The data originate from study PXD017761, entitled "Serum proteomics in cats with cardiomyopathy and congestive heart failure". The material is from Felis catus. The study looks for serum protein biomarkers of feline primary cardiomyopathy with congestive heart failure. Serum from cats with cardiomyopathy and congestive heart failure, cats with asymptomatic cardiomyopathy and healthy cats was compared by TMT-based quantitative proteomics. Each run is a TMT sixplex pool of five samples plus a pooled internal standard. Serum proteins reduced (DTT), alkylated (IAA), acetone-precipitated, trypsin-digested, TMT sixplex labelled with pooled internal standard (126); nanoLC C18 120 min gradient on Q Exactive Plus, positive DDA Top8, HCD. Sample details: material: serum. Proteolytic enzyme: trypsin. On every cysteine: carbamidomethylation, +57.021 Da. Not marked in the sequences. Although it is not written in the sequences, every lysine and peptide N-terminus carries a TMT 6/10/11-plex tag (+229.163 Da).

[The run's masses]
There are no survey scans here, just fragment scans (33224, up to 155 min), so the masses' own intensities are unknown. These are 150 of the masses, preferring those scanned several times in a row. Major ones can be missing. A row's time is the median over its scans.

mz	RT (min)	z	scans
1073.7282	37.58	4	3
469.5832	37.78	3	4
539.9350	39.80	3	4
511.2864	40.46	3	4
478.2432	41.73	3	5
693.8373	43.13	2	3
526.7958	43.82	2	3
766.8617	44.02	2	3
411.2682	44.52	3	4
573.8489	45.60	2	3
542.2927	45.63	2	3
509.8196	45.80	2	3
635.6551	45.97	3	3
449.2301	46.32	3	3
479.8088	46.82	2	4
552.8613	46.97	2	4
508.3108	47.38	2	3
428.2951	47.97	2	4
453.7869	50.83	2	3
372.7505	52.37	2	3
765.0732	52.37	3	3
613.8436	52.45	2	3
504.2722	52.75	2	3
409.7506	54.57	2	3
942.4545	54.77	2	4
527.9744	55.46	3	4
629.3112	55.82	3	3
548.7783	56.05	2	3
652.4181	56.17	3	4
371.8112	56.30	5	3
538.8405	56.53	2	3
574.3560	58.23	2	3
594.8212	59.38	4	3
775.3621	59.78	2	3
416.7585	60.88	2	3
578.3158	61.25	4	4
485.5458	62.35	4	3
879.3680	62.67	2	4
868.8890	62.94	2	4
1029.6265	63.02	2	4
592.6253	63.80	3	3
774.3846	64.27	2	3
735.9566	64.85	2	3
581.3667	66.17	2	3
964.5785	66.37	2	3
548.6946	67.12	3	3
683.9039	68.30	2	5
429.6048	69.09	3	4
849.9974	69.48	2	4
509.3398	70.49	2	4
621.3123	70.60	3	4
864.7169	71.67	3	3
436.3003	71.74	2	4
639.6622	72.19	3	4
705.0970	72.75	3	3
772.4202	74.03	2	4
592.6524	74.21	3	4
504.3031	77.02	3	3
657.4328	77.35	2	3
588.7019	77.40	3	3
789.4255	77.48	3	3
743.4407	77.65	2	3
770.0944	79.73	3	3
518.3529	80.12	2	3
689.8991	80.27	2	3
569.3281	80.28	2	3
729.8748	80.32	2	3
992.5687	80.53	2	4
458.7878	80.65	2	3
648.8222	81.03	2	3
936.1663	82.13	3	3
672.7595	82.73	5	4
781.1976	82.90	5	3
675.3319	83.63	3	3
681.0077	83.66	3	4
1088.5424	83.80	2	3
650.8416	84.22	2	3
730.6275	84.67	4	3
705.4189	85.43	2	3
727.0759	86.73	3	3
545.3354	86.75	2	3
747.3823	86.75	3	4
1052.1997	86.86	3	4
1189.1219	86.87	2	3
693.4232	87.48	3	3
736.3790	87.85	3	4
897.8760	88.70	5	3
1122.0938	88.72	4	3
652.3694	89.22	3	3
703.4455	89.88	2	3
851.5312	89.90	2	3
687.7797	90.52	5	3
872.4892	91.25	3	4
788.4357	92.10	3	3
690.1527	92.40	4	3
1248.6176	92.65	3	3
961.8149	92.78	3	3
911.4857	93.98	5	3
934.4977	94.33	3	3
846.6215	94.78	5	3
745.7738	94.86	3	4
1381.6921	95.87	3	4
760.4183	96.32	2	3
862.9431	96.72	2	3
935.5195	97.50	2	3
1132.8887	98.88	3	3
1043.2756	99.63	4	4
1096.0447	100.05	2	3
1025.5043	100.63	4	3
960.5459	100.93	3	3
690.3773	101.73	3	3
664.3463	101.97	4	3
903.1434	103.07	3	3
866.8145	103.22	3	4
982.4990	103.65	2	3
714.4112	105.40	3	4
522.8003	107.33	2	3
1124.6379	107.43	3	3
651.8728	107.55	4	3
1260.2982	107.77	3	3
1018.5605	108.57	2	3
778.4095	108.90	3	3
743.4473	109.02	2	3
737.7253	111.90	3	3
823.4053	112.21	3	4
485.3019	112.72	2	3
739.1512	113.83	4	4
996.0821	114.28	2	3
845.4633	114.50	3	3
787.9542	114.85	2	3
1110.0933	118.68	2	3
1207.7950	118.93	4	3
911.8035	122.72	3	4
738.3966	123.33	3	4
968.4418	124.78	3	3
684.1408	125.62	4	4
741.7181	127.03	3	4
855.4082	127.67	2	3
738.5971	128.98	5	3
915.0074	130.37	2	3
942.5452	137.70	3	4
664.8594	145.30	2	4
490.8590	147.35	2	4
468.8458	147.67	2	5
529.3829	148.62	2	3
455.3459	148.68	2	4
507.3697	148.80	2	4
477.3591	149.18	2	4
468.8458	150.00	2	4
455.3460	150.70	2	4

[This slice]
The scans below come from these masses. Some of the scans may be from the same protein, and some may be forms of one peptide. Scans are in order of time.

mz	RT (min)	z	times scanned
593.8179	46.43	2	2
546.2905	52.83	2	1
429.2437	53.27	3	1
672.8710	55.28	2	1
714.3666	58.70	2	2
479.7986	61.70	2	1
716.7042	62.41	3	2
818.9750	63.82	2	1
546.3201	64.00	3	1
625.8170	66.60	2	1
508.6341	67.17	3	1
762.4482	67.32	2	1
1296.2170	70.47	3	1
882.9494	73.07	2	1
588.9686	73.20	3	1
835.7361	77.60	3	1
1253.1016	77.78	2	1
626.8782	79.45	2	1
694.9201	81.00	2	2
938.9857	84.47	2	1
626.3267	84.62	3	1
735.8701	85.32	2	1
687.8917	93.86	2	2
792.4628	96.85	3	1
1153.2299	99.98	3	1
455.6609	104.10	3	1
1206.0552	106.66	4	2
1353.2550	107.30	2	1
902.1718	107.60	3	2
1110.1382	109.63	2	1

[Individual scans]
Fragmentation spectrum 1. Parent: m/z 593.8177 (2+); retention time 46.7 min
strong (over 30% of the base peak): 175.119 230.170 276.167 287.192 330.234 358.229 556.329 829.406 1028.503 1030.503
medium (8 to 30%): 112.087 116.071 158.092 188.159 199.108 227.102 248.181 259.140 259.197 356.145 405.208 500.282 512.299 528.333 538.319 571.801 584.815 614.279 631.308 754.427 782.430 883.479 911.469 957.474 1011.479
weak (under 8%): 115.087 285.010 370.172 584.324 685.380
Peak labels: y1 175.119 | y2 276.167 | y3 405.208 | y5 631.308 | y7 829.406 | b1 287.192 | b2 358.229 | b4 556.329 | b6 782.430 | b7 911.469 | y1-NH3 158.092 | y2-NH3 259.140 | y5-NH3 614.279 | b4-H2O 538.319 | a1 259.197 | a2 330.234 | a4 528.333 | a6 754.427 | a7 883.479 | precursor-H2O^2 584.815 | int. PT 199.108 | int. PE 227.102 | int. PEE 356.145 | imm. R-NH3 112.087 | cleaved tag 230.170
Match: GAPTPEETR (0.99)

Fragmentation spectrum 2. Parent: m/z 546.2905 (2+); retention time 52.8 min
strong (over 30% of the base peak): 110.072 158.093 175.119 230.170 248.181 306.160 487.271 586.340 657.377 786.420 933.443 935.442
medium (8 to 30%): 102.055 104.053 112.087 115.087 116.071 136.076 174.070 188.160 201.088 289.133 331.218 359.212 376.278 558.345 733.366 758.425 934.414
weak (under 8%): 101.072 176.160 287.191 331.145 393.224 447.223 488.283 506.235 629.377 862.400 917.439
Peak labels: y1 175.119 | y2 306.160 | y4 506.235 | y6 733.366 | b1 359.212 | b2 487.271 | b3 586.340 | b4 657.377 | b5 786.420 | y1-NH3 158.093 | y2-NH3 289.133 | a1 331.218 | a3 558.345 | a5 758.425 | int. AE 201.088 | imm. Q 101.072 | imm. E 102.055 | imm. M 104.053 | imm. R-NH3 112.087 | cleaved tag 230.170
Match: EQVAEMR (0.99)

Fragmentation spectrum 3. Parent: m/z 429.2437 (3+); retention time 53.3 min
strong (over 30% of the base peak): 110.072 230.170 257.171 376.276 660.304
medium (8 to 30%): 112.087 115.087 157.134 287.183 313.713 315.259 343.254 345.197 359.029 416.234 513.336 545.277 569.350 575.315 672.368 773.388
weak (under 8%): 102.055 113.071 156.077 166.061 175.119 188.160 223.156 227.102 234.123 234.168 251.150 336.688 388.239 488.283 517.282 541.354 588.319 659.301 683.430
Peak labels: y1 376.276 | y2 513.336 | y2^2 257.171 | y3^2 313.713 | b1 345.197 | b2 416.234 | b3 545.277 | b4 660.304 | b5 773.388 | a2 388.239 | a3 517.282 | int. LH-CO 223.156 | int. LH 251.150 | imm. E 102.055 | imm. H 110.072 | cleaved tag 230.170
Match: DAEDLHK (0.99)

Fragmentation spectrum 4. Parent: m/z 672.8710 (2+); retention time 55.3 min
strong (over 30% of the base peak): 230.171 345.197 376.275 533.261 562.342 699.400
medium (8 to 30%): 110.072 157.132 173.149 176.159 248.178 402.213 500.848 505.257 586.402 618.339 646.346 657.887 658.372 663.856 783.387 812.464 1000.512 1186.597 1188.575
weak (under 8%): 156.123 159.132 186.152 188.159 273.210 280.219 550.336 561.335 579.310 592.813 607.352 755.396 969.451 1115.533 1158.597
Peak labels: y1 376.275 | y3 562.342 | y4 699.400 | b1 345.197 | b2 402.213 | b3 533.261 | b4 646.346 | b5 783.387 | b7 969.451 | a3 505.257 | precursor-H2O^2 663.856 | imm. H 110.072 | cleaved tag 230.171
Match: DGMLHGEK (0.99)

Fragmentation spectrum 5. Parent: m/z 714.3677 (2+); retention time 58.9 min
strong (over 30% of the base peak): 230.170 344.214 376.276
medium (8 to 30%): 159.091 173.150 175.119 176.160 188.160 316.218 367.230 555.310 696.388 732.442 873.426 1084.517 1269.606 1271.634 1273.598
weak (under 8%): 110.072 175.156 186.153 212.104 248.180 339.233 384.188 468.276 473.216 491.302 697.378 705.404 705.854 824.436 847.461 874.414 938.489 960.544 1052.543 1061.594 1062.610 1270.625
Peak labels: y1 175.119 | y7 873.426 | y9 1084.517 | b1 344.214 | b3 555.310 | b7 938.489 | y3-NH3 473.216 | a1 316.218 | precursor-NH3^2 705.854 | int. PSAQ 384.188 | imm. W 159.091 | cleaved tag 230.170
Match: NPNPSAQWER (0.90)

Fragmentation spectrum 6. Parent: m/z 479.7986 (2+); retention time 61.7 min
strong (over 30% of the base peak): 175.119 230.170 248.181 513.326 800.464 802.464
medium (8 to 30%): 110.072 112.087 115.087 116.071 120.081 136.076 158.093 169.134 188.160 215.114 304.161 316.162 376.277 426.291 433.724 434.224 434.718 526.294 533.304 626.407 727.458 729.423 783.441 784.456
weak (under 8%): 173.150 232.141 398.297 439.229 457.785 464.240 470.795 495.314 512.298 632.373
Peak labels: y1 175.119 | y2 232.141 | y5 533.304 | y6 632.373 | b2 426.291 | b3 513.326 | b4 626.407 | b5 727.458 | y1-NH3 158.093 | y2-NH3 215.114 | y3-NH3 316.162 | b3-H2O 495.314 | a2 398.297 | precursor-H2O^2 470.795 | imm. R-NH3 112.087 | cleaved tag 230.170
Match: PVSLTGR (0.99)

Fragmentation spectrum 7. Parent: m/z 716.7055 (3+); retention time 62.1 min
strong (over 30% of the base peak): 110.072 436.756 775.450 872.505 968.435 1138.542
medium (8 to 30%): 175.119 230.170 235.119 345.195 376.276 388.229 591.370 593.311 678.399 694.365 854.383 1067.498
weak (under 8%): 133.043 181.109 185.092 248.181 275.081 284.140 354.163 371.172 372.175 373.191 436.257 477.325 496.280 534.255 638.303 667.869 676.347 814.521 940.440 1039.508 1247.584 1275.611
Peak labels: no ion series assigned
Match: not identified

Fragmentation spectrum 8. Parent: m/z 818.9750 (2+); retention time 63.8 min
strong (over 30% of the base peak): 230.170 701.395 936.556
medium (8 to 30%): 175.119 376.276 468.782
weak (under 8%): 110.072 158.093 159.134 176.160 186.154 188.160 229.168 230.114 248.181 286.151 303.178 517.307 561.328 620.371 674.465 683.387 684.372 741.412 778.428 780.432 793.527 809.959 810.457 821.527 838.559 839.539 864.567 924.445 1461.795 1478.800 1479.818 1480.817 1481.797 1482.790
Peak labels: y1 175.119 | y2 303.178 | y4 517.307 | y6 701.395 | b2 674.465 | b3 821.527 | b4 936.556 | y1-NH3 158.093 | y2-NH3 286.151 | y6-H2O 683.387 | y6-NH3 684.372 | a3 793.527 | precursor-NH3^2 810.457 | int. TQ 230.114 | cleaved tag 230.170
Match: SKFDPSLTQR (0.99)

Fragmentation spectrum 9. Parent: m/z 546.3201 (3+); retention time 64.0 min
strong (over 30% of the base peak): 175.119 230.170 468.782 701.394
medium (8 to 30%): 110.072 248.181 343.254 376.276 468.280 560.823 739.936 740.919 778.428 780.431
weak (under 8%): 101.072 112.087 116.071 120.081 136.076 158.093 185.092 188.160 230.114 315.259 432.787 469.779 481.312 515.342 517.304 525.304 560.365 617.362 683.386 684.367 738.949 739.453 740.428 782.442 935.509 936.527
Same neutral mass as scan 8, at another charge and at about the same time. The peaks in common include that scan's y1, y4 and y6.
Peak labels: y1 175.119 | y4 517.304 | y6 701.394 | b4^2 468.782 | b6^2 560.823 | b7^2 617.362 | y1-NH3 158.093 | y6-H2O 683.386 | y6-NH3 684.367 | int. PS 185.092 | int. TQ 230.114 | imm. Q 101.072 | imm. R-NH3 112.087 | imm. F 120.081 | cleaved tag 230.170
Match: SKFDPSLTQR (0.90)

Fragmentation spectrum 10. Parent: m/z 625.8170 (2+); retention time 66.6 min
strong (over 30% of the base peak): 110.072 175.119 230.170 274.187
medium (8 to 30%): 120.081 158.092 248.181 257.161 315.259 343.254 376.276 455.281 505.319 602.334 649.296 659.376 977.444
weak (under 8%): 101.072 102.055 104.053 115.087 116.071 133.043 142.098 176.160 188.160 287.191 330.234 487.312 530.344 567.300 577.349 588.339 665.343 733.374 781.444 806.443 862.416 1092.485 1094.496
Peak labels: y1 175.119 | y2 274.187 | y5 649.296 | b1 343.254 | b3 487.312 | b4 602.334 | b5 733.374 | b6 862.416 | b7 977.444 | y1-NH3 158.092 | y2-NH3 257.161 | a1 315.259 | imm. E 102.055 | imm. M 104.053 | cleaved tag 230.170
Match: LGSDMEDVR (0.99)

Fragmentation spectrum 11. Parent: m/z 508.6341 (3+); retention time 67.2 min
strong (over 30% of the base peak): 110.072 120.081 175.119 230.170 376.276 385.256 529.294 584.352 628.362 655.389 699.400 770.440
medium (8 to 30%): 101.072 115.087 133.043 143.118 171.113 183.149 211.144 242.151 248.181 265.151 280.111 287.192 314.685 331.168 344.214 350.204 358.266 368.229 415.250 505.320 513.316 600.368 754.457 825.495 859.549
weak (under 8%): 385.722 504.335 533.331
Peak labels: y1 175.119 | y3 385.256 | y4 513.316 | y5 584.352 | y6 655.389 | y7 754.457 | y8 825.495 | b1 344.214 | b2 415.250 | b3 529.294 | b4 628.362 | b5 699.400 | b6 770.440 | y3-NH3 368.229 | a4 600.368 | int. VA-CO 143.118 | int. VA 171.113 | int. PL-CO 183.149 | int. PL 211.144 | int. VAA 242.151 | imm. Q 101.072 | cleaved tag 230.170
Match: NANVAAVAAQPLR (0.99)

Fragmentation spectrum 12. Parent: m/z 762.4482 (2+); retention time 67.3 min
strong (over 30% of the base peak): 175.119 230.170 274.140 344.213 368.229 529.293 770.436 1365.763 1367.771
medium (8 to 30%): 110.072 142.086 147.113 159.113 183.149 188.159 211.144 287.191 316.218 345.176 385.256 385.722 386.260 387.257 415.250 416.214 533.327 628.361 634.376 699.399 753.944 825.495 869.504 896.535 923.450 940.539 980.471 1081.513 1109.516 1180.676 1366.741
The same neutral mass as scan 11, in a different charge state and at about the same time. Shared peaks include that scan's b2, b3, b4, b5, b6, y1, y3 and y8.
Peak labels: y1 175.119 | y3 385.256 | y8 825.495 | y9 896.535 | y12 1180.676 | b1 344.213 | b2 415.250 | b3 529.293 | b4 628.361 | b5 699.399 | b6 770.436 | b7 869.504 | b8 940.539 | y3-NH3 368.229 | a1 316.218 | a2 387.257 | int. PL-CO 183.149 | int. PL 211.144 | cleaved tag 230.170
Match: NANVAAVAAQPLR (0.99)

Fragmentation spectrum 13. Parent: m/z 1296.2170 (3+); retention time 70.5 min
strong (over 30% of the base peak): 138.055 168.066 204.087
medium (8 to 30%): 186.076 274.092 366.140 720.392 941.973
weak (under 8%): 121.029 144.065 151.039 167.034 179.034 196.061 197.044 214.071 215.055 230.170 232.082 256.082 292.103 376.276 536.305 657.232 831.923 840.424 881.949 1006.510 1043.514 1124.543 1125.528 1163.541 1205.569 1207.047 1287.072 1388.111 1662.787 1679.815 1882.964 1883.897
Peak labels: y1 376.276 | y2 536.305 | y4 720.392 | y7 1006.510 | ox HexNAc fragment 138.055 | ox HexNAc fragment 144.065 | ox HexNAc-2H2O 168.066 | ox HexNAc-H2O 186.076 | ox HexNAc 204.087 | ox NeuAc-H2O 274.092 | ox NeuAc 292.103 | ox HexHexNAc 366.140 | ox HexHexNAcNeuAc 657.232 | Y0^2 840.424 | Y1^2 941.973 | Y2^2 1043.514 | Y3^2 1124.543 | Y4^2 1205.569 | Y1 1882.964 | cleaved tag 230.170
Match: SGN[Glycan:HexNAc4Hex5NeuAc2]WSAQPSCK isolated at M+2 (0.90)

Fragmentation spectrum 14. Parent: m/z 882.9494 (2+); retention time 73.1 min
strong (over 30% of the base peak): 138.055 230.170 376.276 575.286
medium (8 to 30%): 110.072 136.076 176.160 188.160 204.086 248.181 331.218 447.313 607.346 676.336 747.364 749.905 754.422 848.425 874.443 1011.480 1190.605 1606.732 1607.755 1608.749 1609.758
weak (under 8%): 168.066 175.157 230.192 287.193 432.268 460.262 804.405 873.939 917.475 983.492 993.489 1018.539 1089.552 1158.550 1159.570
Peak labels: y1 376.276 | y2 447.313 | y3 607.346 | y4 754.422 | y5 917.475 | y6 1018.539 | y7 1089.552 | y8 1190.605 | b1 331.218 | b2 460.262 | b3 575.286 | b4 676.336 | b5 747.364 | b6 848.425 | b7 1011.480 | b8 1158.550 | b7-H2O 993.489 | a2 432.268 | a7 983.492 | precursor-H2O^2 873.939 | precursor-NH3^2 874.443 | imm. Y 136.076 | cleaved tag 230.170
Match: TEDTATYFCAK (0.99)

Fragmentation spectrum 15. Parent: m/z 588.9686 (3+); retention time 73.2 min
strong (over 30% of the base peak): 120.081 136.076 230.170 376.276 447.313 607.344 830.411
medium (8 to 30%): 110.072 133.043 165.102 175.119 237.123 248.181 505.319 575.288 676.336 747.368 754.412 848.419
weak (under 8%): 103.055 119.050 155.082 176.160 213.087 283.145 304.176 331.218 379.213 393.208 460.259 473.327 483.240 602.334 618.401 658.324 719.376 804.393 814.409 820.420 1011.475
The same neutral mass as scan 14, at another charge and at about the same time. The peaks in common include scan 14's b4, b5, b6, b7, y1, y2, y3 and y4.
Peak labels: y1 376.276 | y2 447.313 | y3 607.344 | y3^2 304.176 | y4 754.412 | b1 331.218 | b2 460.259 | b3 575.288 | b4 676.336 | b5 747.368 | b6 848.419 | b7 1011.475 | b4-H2O 658.324 | b6-H2O 830.411 | a5 719.376 | a6 820.420 | imm. F 120.081 | imm. C(cam) 133.043 | imm. Y 136.076 | cleaved tag 230.170
Match: TEDTATYFCAK (0.99)

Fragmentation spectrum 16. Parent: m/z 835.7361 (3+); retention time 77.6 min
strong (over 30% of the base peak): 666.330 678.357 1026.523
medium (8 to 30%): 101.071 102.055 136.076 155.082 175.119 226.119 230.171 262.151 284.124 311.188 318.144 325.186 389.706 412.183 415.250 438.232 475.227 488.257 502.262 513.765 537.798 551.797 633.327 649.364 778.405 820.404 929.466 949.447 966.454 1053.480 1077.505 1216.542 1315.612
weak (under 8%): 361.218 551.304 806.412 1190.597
Peak labels: y1 175.119 | y2 262.151 | y3 361.218 | y6 678.357 | y7 806.412 | y8 966.454 | y9 1053.480 | y10 1216.542 | y11 1315.612 | b3 551.304 | b4 666.330 | b6 820.404 | b7 949.447 | b8 1077.505 | b9 1190.597 | int. PG 155.082 | int. QP 226.119 | int. PGE 284.124 | int. PGY 318.144 | int. PGEQ 412.183 | imm. Q 101.071 | imm. E 102.055 | imm. Y 136.076 | cleaved tag 230.171
Match: ASYDPGEQIVYSCQPGYVSR (0.99)
Another precursor seems to contribute: GQPHEPQVYVLPPAQEELSR, 3+, precursor 835.11. Ions: b2 415.250 | b4 649.364 | b5 778.405 | y8 929.466 | y9 1026.523

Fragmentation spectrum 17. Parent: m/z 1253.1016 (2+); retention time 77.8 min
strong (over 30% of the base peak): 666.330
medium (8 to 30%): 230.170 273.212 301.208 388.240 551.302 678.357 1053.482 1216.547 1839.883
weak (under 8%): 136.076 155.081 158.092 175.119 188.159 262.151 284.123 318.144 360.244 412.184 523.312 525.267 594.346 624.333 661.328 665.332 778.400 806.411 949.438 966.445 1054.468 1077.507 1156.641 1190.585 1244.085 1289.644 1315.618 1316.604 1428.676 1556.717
Same neutral mass as scan 16, in a different charge state and at about the same time. Shared peaks include scan 16's y1, y2, y6, y7, y8, y9, y10 and y11.
Peak labels: y1 175.119 | y2 262.151 | y6 678.357 | y7 806.411 | y8 966.445 | y9 1053.482 | y10 1216.547 | y11 1315.618 | y12 1428.676 | y16 1839.883 | b1 301.208 | b2 388.240 | b3 551.302 | b4 666.330 | b7 949.438 | b8 1077.507 | b9 1190.585 | b10 1289.644 | y1-NH3 158.092 | y6-NH3 661.328 | a1 273.212 | a2 360.244 | a3 523.312 | precursor-H2O^2 1244.085 | int. PG 155.081 | int. PGE 284.123 | int. PGY 318.144 | int. PGEQ 412.184 | int. PGEQI 525.267 | int. PGEQIV 624.333 | imm. Y 136.076 | cleaved tag 230.170
Match: ASYDPGEQIVYSCQPGYVSR (0.99)

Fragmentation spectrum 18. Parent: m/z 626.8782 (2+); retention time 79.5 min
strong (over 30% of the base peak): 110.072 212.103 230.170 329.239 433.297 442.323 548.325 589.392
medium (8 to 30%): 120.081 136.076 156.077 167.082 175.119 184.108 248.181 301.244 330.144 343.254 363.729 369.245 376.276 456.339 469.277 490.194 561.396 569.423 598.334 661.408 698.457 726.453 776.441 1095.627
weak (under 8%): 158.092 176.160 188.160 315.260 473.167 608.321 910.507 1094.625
Peak labels: y1 175.119 | y8 910.507 | b1 343.254 | b2 456.339 | b3 569.423 | y1-NH3 158.092 | a1 315.260 | imm. Y 136.076 | cleaved tag 230.170
Match: LLIYSASTR (0.90)

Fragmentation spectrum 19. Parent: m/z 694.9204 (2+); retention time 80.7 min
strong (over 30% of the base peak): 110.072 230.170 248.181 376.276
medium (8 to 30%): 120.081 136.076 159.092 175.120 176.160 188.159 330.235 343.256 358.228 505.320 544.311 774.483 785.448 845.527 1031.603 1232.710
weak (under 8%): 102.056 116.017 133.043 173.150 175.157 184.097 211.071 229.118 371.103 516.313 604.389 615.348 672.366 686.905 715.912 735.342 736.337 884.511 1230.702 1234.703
Peak labels: y1 376.276 | y2 505.320 | y3 604.389 | y5 774.483 | y6 845.527 | y7 1031.603 | y7^2 516.313 | b1 358.228 | b2 544.311 | b3 615.348 | b4 672.366 | b5 785.448 | b6 884.511 | a1 330.235 | imm. E 102.056 | imm. W 159.092 | cleaved tag 230.170
Match: QWAGLVEK (0.99)

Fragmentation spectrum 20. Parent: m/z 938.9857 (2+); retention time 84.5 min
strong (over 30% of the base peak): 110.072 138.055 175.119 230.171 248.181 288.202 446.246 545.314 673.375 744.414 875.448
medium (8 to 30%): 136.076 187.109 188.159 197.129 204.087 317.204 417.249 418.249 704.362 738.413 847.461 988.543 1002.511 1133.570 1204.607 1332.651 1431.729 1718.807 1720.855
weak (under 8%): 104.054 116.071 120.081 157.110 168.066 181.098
Peak labels: y1 175.119 | y2 288.202 | y3 417.249 | y6 704.362 | y9 1002.511 | y10 1133.570 | y11 1204.607 | y12 1332.651 | y13 1431.729 | b1 317.204 | b2 446.246 | b3 545.314 | b4 673.375 | b5 744.414 | b6 875.448 | b7 988.543 | y1-H2O 157.110 | a2 418.249 | a6 847.461 | imm. M 104.054 | cleaved tag 230.171
Match: SEVQAMLGQSAEELR (0.99)

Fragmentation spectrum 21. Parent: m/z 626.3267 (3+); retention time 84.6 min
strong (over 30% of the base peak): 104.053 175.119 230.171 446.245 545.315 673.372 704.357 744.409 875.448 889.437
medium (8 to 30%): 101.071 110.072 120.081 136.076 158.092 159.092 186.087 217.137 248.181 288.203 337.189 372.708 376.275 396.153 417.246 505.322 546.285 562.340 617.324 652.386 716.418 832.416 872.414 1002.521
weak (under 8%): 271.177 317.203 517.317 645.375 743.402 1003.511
The same neutral mass as scan 20, at another charge and at about the same time. The peaks in common include that scan's b4, b5, b6, y1, y2, y3, y6 and y9.
Peak labels: y1 175.119 | y2 288.203 | y3 417.246 | y4 546.285 | y5 617.324 | y6 704.357 | y7 832.416 | y8 889.437 | y9 1002.521 | b1 317.203 | b2 446.245 | b3 545.315 | b4 673.372 | b5 744.409 | b6 875.448 | y1-NH3 158.092 | y2-NH3 271.177 | y8-NH3 872.414 | a3 517.317 | a4 645.375 | a5 716.418 | int. GQ 186.087 | imm. Q 101.071 | imm. M 104.053 | cleaved tag 230.171
Match: SEVQAMLGQSAEELR (0.99)

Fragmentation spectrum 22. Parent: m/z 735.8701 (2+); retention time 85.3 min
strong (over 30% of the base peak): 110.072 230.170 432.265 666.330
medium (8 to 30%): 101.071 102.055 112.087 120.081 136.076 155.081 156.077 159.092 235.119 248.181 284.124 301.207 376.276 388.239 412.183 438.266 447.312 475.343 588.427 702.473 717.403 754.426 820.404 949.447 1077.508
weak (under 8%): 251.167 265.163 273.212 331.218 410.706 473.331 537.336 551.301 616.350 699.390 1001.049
Against scan 16, this peptide measures about 1034.46 Da lighter. Recurring here: scan 16's b3, b4, b6, b7 and b8.
Peak labels: b1 301.207 | b2 388.239 | b3 551.301 | b4 666.330 | b6 820.404 | b7 949.447 | b8 1077.508 | a1 273.212 | int. PGE 284.124 | int. PGEQ 412.183 | imm. Q 101.071 | imm. E 102.055 | imm. Y 136.076 | cleaved tag 230.170
Match: ASYDPGEQIVY (0.99)

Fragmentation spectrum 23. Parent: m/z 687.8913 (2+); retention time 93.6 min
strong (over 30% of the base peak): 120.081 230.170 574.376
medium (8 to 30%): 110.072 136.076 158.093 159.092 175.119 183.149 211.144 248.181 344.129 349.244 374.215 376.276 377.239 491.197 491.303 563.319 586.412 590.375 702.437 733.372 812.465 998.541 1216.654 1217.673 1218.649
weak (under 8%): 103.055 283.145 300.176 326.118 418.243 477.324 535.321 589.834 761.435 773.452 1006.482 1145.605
Peak labels: y1 175.119 | y3 374.215 | y7 812.465 | y8 998.541 | b1 377.239 | b2 563.319 | b4 773.452 | y1-NH3 158.093 | a1 349.244 | a2 535.321 | imm. F 120.081 | imm. W 159.092 | cleaved tag 230.170
Match: FWPLVEQAR (0.99)

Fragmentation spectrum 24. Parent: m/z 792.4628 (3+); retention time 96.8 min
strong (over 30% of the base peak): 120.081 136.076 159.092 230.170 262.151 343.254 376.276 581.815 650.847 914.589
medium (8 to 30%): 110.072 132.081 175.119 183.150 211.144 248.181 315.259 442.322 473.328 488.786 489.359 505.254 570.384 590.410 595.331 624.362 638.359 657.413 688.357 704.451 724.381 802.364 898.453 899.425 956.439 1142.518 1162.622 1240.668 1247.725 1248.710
Peak labels: y1 376.276 | y2 489.359 | y3 590.410 | y4 704.451 | y6 914.589 | b8 1162.622 | b8^2 581.815 | b9^2 638.359 | imm. F 120.081 | imm. W 159.092 | cleaved tag 230.170
Match: RFTCPLTGIWPINTLK (0.90)

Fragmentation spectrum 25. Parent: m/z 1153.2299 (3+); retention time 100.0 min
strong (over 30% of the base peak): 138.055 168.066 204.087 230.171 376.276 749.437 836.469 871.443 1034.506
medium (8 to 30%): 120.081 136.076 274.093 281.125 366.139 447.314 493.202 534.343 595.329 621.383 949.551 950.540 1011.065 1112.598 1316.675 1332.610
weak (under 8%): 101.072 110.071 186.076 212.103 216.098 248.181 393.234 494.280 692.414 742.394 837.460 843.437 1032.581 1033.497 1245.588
Peak labels: y1 376.276 | y2 447.314 | y3 534.343 | y4 621.383 | y5 692.414 | y6 749.437 | y7 836.469 | y8 949.551 | b1 393.234 | b2 494.280 | b3 595.329 | b4 742.394 | b5 871.443 | b6 1034.506 | b8 1245.588 | int. PN 212.103 | int. NT 216.098 | imm. F 120.081 | imm. Y 136.076 | cleaved tag 230.171
Match: YTTFEYPNSISFSCNTGFYLSGASSAK (0.99)

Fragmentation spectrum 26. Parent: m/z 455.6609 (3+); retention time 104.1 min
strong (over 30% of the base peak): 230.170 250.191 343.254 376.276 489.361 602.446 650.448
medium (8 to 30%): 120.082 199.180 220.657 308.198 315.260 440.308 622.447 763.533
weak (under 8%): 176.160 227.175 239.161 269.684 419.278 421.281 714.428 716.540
Peak labels: y1 376.276 | y2 489.361 | y3 602.446 | b1 343.254 | b2 440.308 | b4 650.448 | b5 763.533 | a1 315.260 | a4 622.447 | int. LI-CO 199.180 | int. LI 227.175 | int. PPL 308.198 | int. PPLI 421.281 | cleaved tag 230.170
Match: LPPLILLK (0.99)

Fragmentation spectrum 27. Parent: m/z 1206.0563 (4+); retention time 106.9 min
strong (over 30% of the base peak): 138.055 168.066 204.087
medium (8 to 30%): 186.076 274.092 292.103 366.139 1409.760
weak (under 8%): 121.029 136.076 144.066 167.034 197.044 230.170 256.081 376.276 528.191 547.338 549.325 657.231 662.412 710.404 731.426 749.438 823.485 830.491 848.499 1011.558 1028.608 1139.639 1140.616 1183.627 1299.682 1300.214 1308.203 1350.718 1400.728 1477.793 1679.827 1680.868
Peak labels: y1 376.276 | y3 547.338 | y4 710.404 | y5 823.485 | b3 549.325 | b4 662.412 | b5 749.438 | b6 848.499 | b7 1011.558 | b8 1139.639 | b5-H2O 731.426 | b6-H2O 830.491 | ox HexNAc fragment 138.055 | ox HexNAc fragment 144.066 | ox HexNAc-2H2O 168.066 | ox HexNAc-H2O 186.076 | ox HexNAc 204.087 | ox NeuAc-H2O 274.092 | ox NeuAc 292.103 | ox HexHexNAc 366.139 | ox Hex2HexNAc 528.191 | ox HexHexNAcNeuAc 657.231 | Y0^2 1308.203 | Y1^2 1409.760 | imm. Y 136.076 | cleaved tag 230.170
Match: FATLSVYQPLAGN[Glycan:HexNAc4Hex5NeuAc2]NSIYGNK isolated at M+1 (0.90)

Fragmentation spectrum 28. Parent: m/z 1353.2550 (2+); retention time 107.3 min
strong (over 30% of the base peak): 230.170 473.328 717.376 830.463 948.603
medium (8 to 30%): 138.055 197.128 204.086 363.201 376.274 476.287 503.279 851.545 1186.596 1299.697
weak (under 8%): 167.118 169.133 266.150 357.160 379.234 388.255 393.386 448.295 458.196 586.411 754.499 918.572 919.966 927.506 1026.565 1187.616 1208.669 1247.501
Peak labels: y1 376.274 | y2 473.328 | y3 586.411 | y5 754.499 | y6 851.545 | y7 948.603 | b2 503.279 | b4 717.376 | b5 830.463 | b6 927.506 | b7 1026.565 | b8 1186.596 | b9 1299.697 | a1 388.255 | int. PV-CO 169.133 | int. PV 197.128 | int. PPA 266.150 | int. PVC 357.160 | int. PPPA 363.201 | int. PPAI 379.234 | int. PPPAI 476.287 | cleaved tag 230.170
Match: WSVDLPVCLPVTCPPPAIPK isolated at M+1 (0.99)

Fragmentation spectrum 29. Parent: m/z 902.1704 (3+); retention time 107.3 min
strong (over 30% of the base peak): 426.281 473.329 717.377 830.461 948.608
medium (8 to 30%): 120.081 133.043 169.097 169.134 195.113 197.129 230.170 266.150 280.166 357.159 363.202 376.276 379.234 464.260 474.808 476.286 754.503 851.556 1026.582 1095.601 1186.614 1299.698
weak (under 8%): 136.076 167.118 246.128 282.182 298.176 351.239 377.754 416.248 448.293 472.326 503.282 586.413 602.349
Peak labels: y1 376.276 | y2 473.329 | y3 586.413 | y5 754.503 | y5^2 377.754 | y6 851.556 | y6^2 426.281 | y7 948.608 | y7^2 474.808 | b1 416.248 | b2 503.282 | b3 602.349 | b4 717.377 | b5 830.461 | b7 1026.582 | b8 1186.614 | b9 1299.698 | int. PP-CO 167.118 | int. PA 169.097 | int. PV-CO 169.134 | int. PP 195.113 | int. PV 197.129 | int. PPA 266.150 | int. PVT-H2O 280.166 | int. PAI 282.182 | int. PVT 298.176 | int. PVC 357.159 | int. PPPA 363.202 | int. PPAI 379.234 | int. PPPAI 476.286 | imm. C(cam) 133.043 | cleaved tag 230.170
Match: WSVDLPVCLPVTCPPPAIPK (0.99)

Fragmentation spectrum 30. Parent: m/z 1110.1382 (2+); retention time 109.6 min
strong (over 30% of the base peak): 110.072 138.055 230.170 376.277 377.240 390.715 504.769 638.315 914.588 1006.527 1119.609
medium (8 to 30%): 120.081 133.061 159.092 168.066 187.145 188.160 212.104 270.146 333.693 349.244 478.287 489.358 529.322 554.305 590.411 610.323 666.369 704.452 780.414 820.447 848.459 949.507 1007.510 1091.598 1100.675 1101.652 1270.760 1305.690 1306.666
Relative to scan 24, this peptide measures about 156.10 Da lighter. Shared peaks include scan 24's y1, y2, y3, y4 and y6. Moved by the same mass: scan 24's b8 to 1006.527 (b7 here).
Peak labels: y1 376.277 | y2 489.358 | y3 590.411 | y4 704.452 | y6 914.588 | y7 1100.675 | b1 377.240 | b2 478.287 | b3 638.315 | b5 848.459 | b6 949.507 | b7 1006.527 | b8 1119.609 | b9 1305.690 | a1 349.244 | a3 610.323 | imm. F 120.081 | imm. W 159.092 | cleaved tag 230.170
Match: FTCPLTGIWPINTLK (0.99)

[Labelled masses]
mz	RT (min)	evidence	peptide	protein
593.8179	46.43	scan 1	GAPTPEETR	SERPINF2
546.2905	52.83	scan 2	EQVAEMR	NOP53
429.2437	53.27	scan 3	DAEDLHK	NOP53
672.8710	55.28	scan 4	DGMLHGEK	APOH
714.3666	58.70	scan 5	NPNPSAQWER	SERPINF2
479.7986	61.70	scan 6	PVSLTGR	SERPINF2
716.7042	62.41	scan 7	unknown	-
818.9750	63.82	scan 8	SKFDPSLTQR	SERPINF2
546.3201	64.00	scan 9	SKFDPSLTQR	SERPINF2
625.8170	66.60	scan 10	LGSDMEDVR	NOP53
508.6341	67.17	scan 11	NANVAAVAAQPLR	NOP53
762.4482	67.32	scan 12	NANVAAVAAQPLR	NOP53
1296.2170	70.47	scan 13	SGN[Glycan:HexNAc4Hex5NeuAc2]WSAQPSCK isolated at M+2	APOH
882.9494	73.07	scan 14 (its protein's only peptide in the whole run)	TEDTATYFCAK	IgH variable region (A0A291NGT9) (rests on one peptide)
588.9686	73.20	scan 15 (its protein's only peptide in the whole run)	TEDTATYFCAK	IgH variable region (A0A291NGT9) (rests on one peptide)
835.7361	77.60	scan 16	ASYDPGEQIVYSCQPGYVSR	APOH
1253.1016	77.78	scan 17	ASYDPGEQIVYSCQPGYVSR	APOH
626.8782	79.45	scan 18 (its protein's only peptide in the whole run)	LLIYSASTR	Ig kappa chain (A0A291NGZ4) (rests on one peptide)
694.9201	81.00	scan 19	QWAGLVEK	NOP53
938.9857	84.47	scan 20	SEVQAMLGQSAEELR	NOP53
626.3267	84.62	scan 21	SEVQAMLGQSAEELR	NOP53
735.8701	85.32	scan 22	ASYDPGEQIVY	APOH
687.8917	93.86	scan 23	FWPLVEQAR	NOP53
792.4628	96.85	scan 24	RFTCPLTGIWPINTLK	APOH
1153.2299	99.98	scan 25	YTTFEYPNSISFSCNTGFYLSGASSAK	APOH
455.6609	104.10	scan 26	LPPLILLK	SERPINF2
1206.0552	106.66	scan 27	FATLSVYQPLAGN[Glycan:HexNAc4Hex5NeuAc2]NSIYGNK isolated at M+1	APOH
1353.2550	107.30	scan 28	WSVDLPVCLPVTCPPPAIPK isolated at M+1	APOH
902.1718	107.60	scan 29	WSVDLPVCLPVTCPPPAIPK	APOH
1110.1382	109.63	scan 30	FTCPLTGIWPINTLK	APOH

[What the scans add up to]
- Scans 1, 5, 6, 8, 9 and 26: 5 peptides of Serpin domain-containing protein (SERPINF2, A0ABI8AJH7). These scans cover residues 52-59, 80-88, 198-204, 251-260 and 443-452 of its 499 residues.
- Scans 2, 3, 10, 11, 12, 19, 20, 21 and 23: 7 peptides of Apolipoprotein E (NOP53, A0ABI7Y791). These scans cover residues 109-117, 125-139, 156-162, 186-194, 197-209, 228-234 and 269-276 of its 293 residues.
- Scans 4, 13, 16, 17, 22, 24, 25, 27, 28, 29 and 30: 9 peptides of Beta-2-glycoprotein 1 (APOH, A0ABI7X0U0). These scans cover residues 39-58, 63-78, 97-123, 130-169, 251-261 and 288-295 of its 345 residues.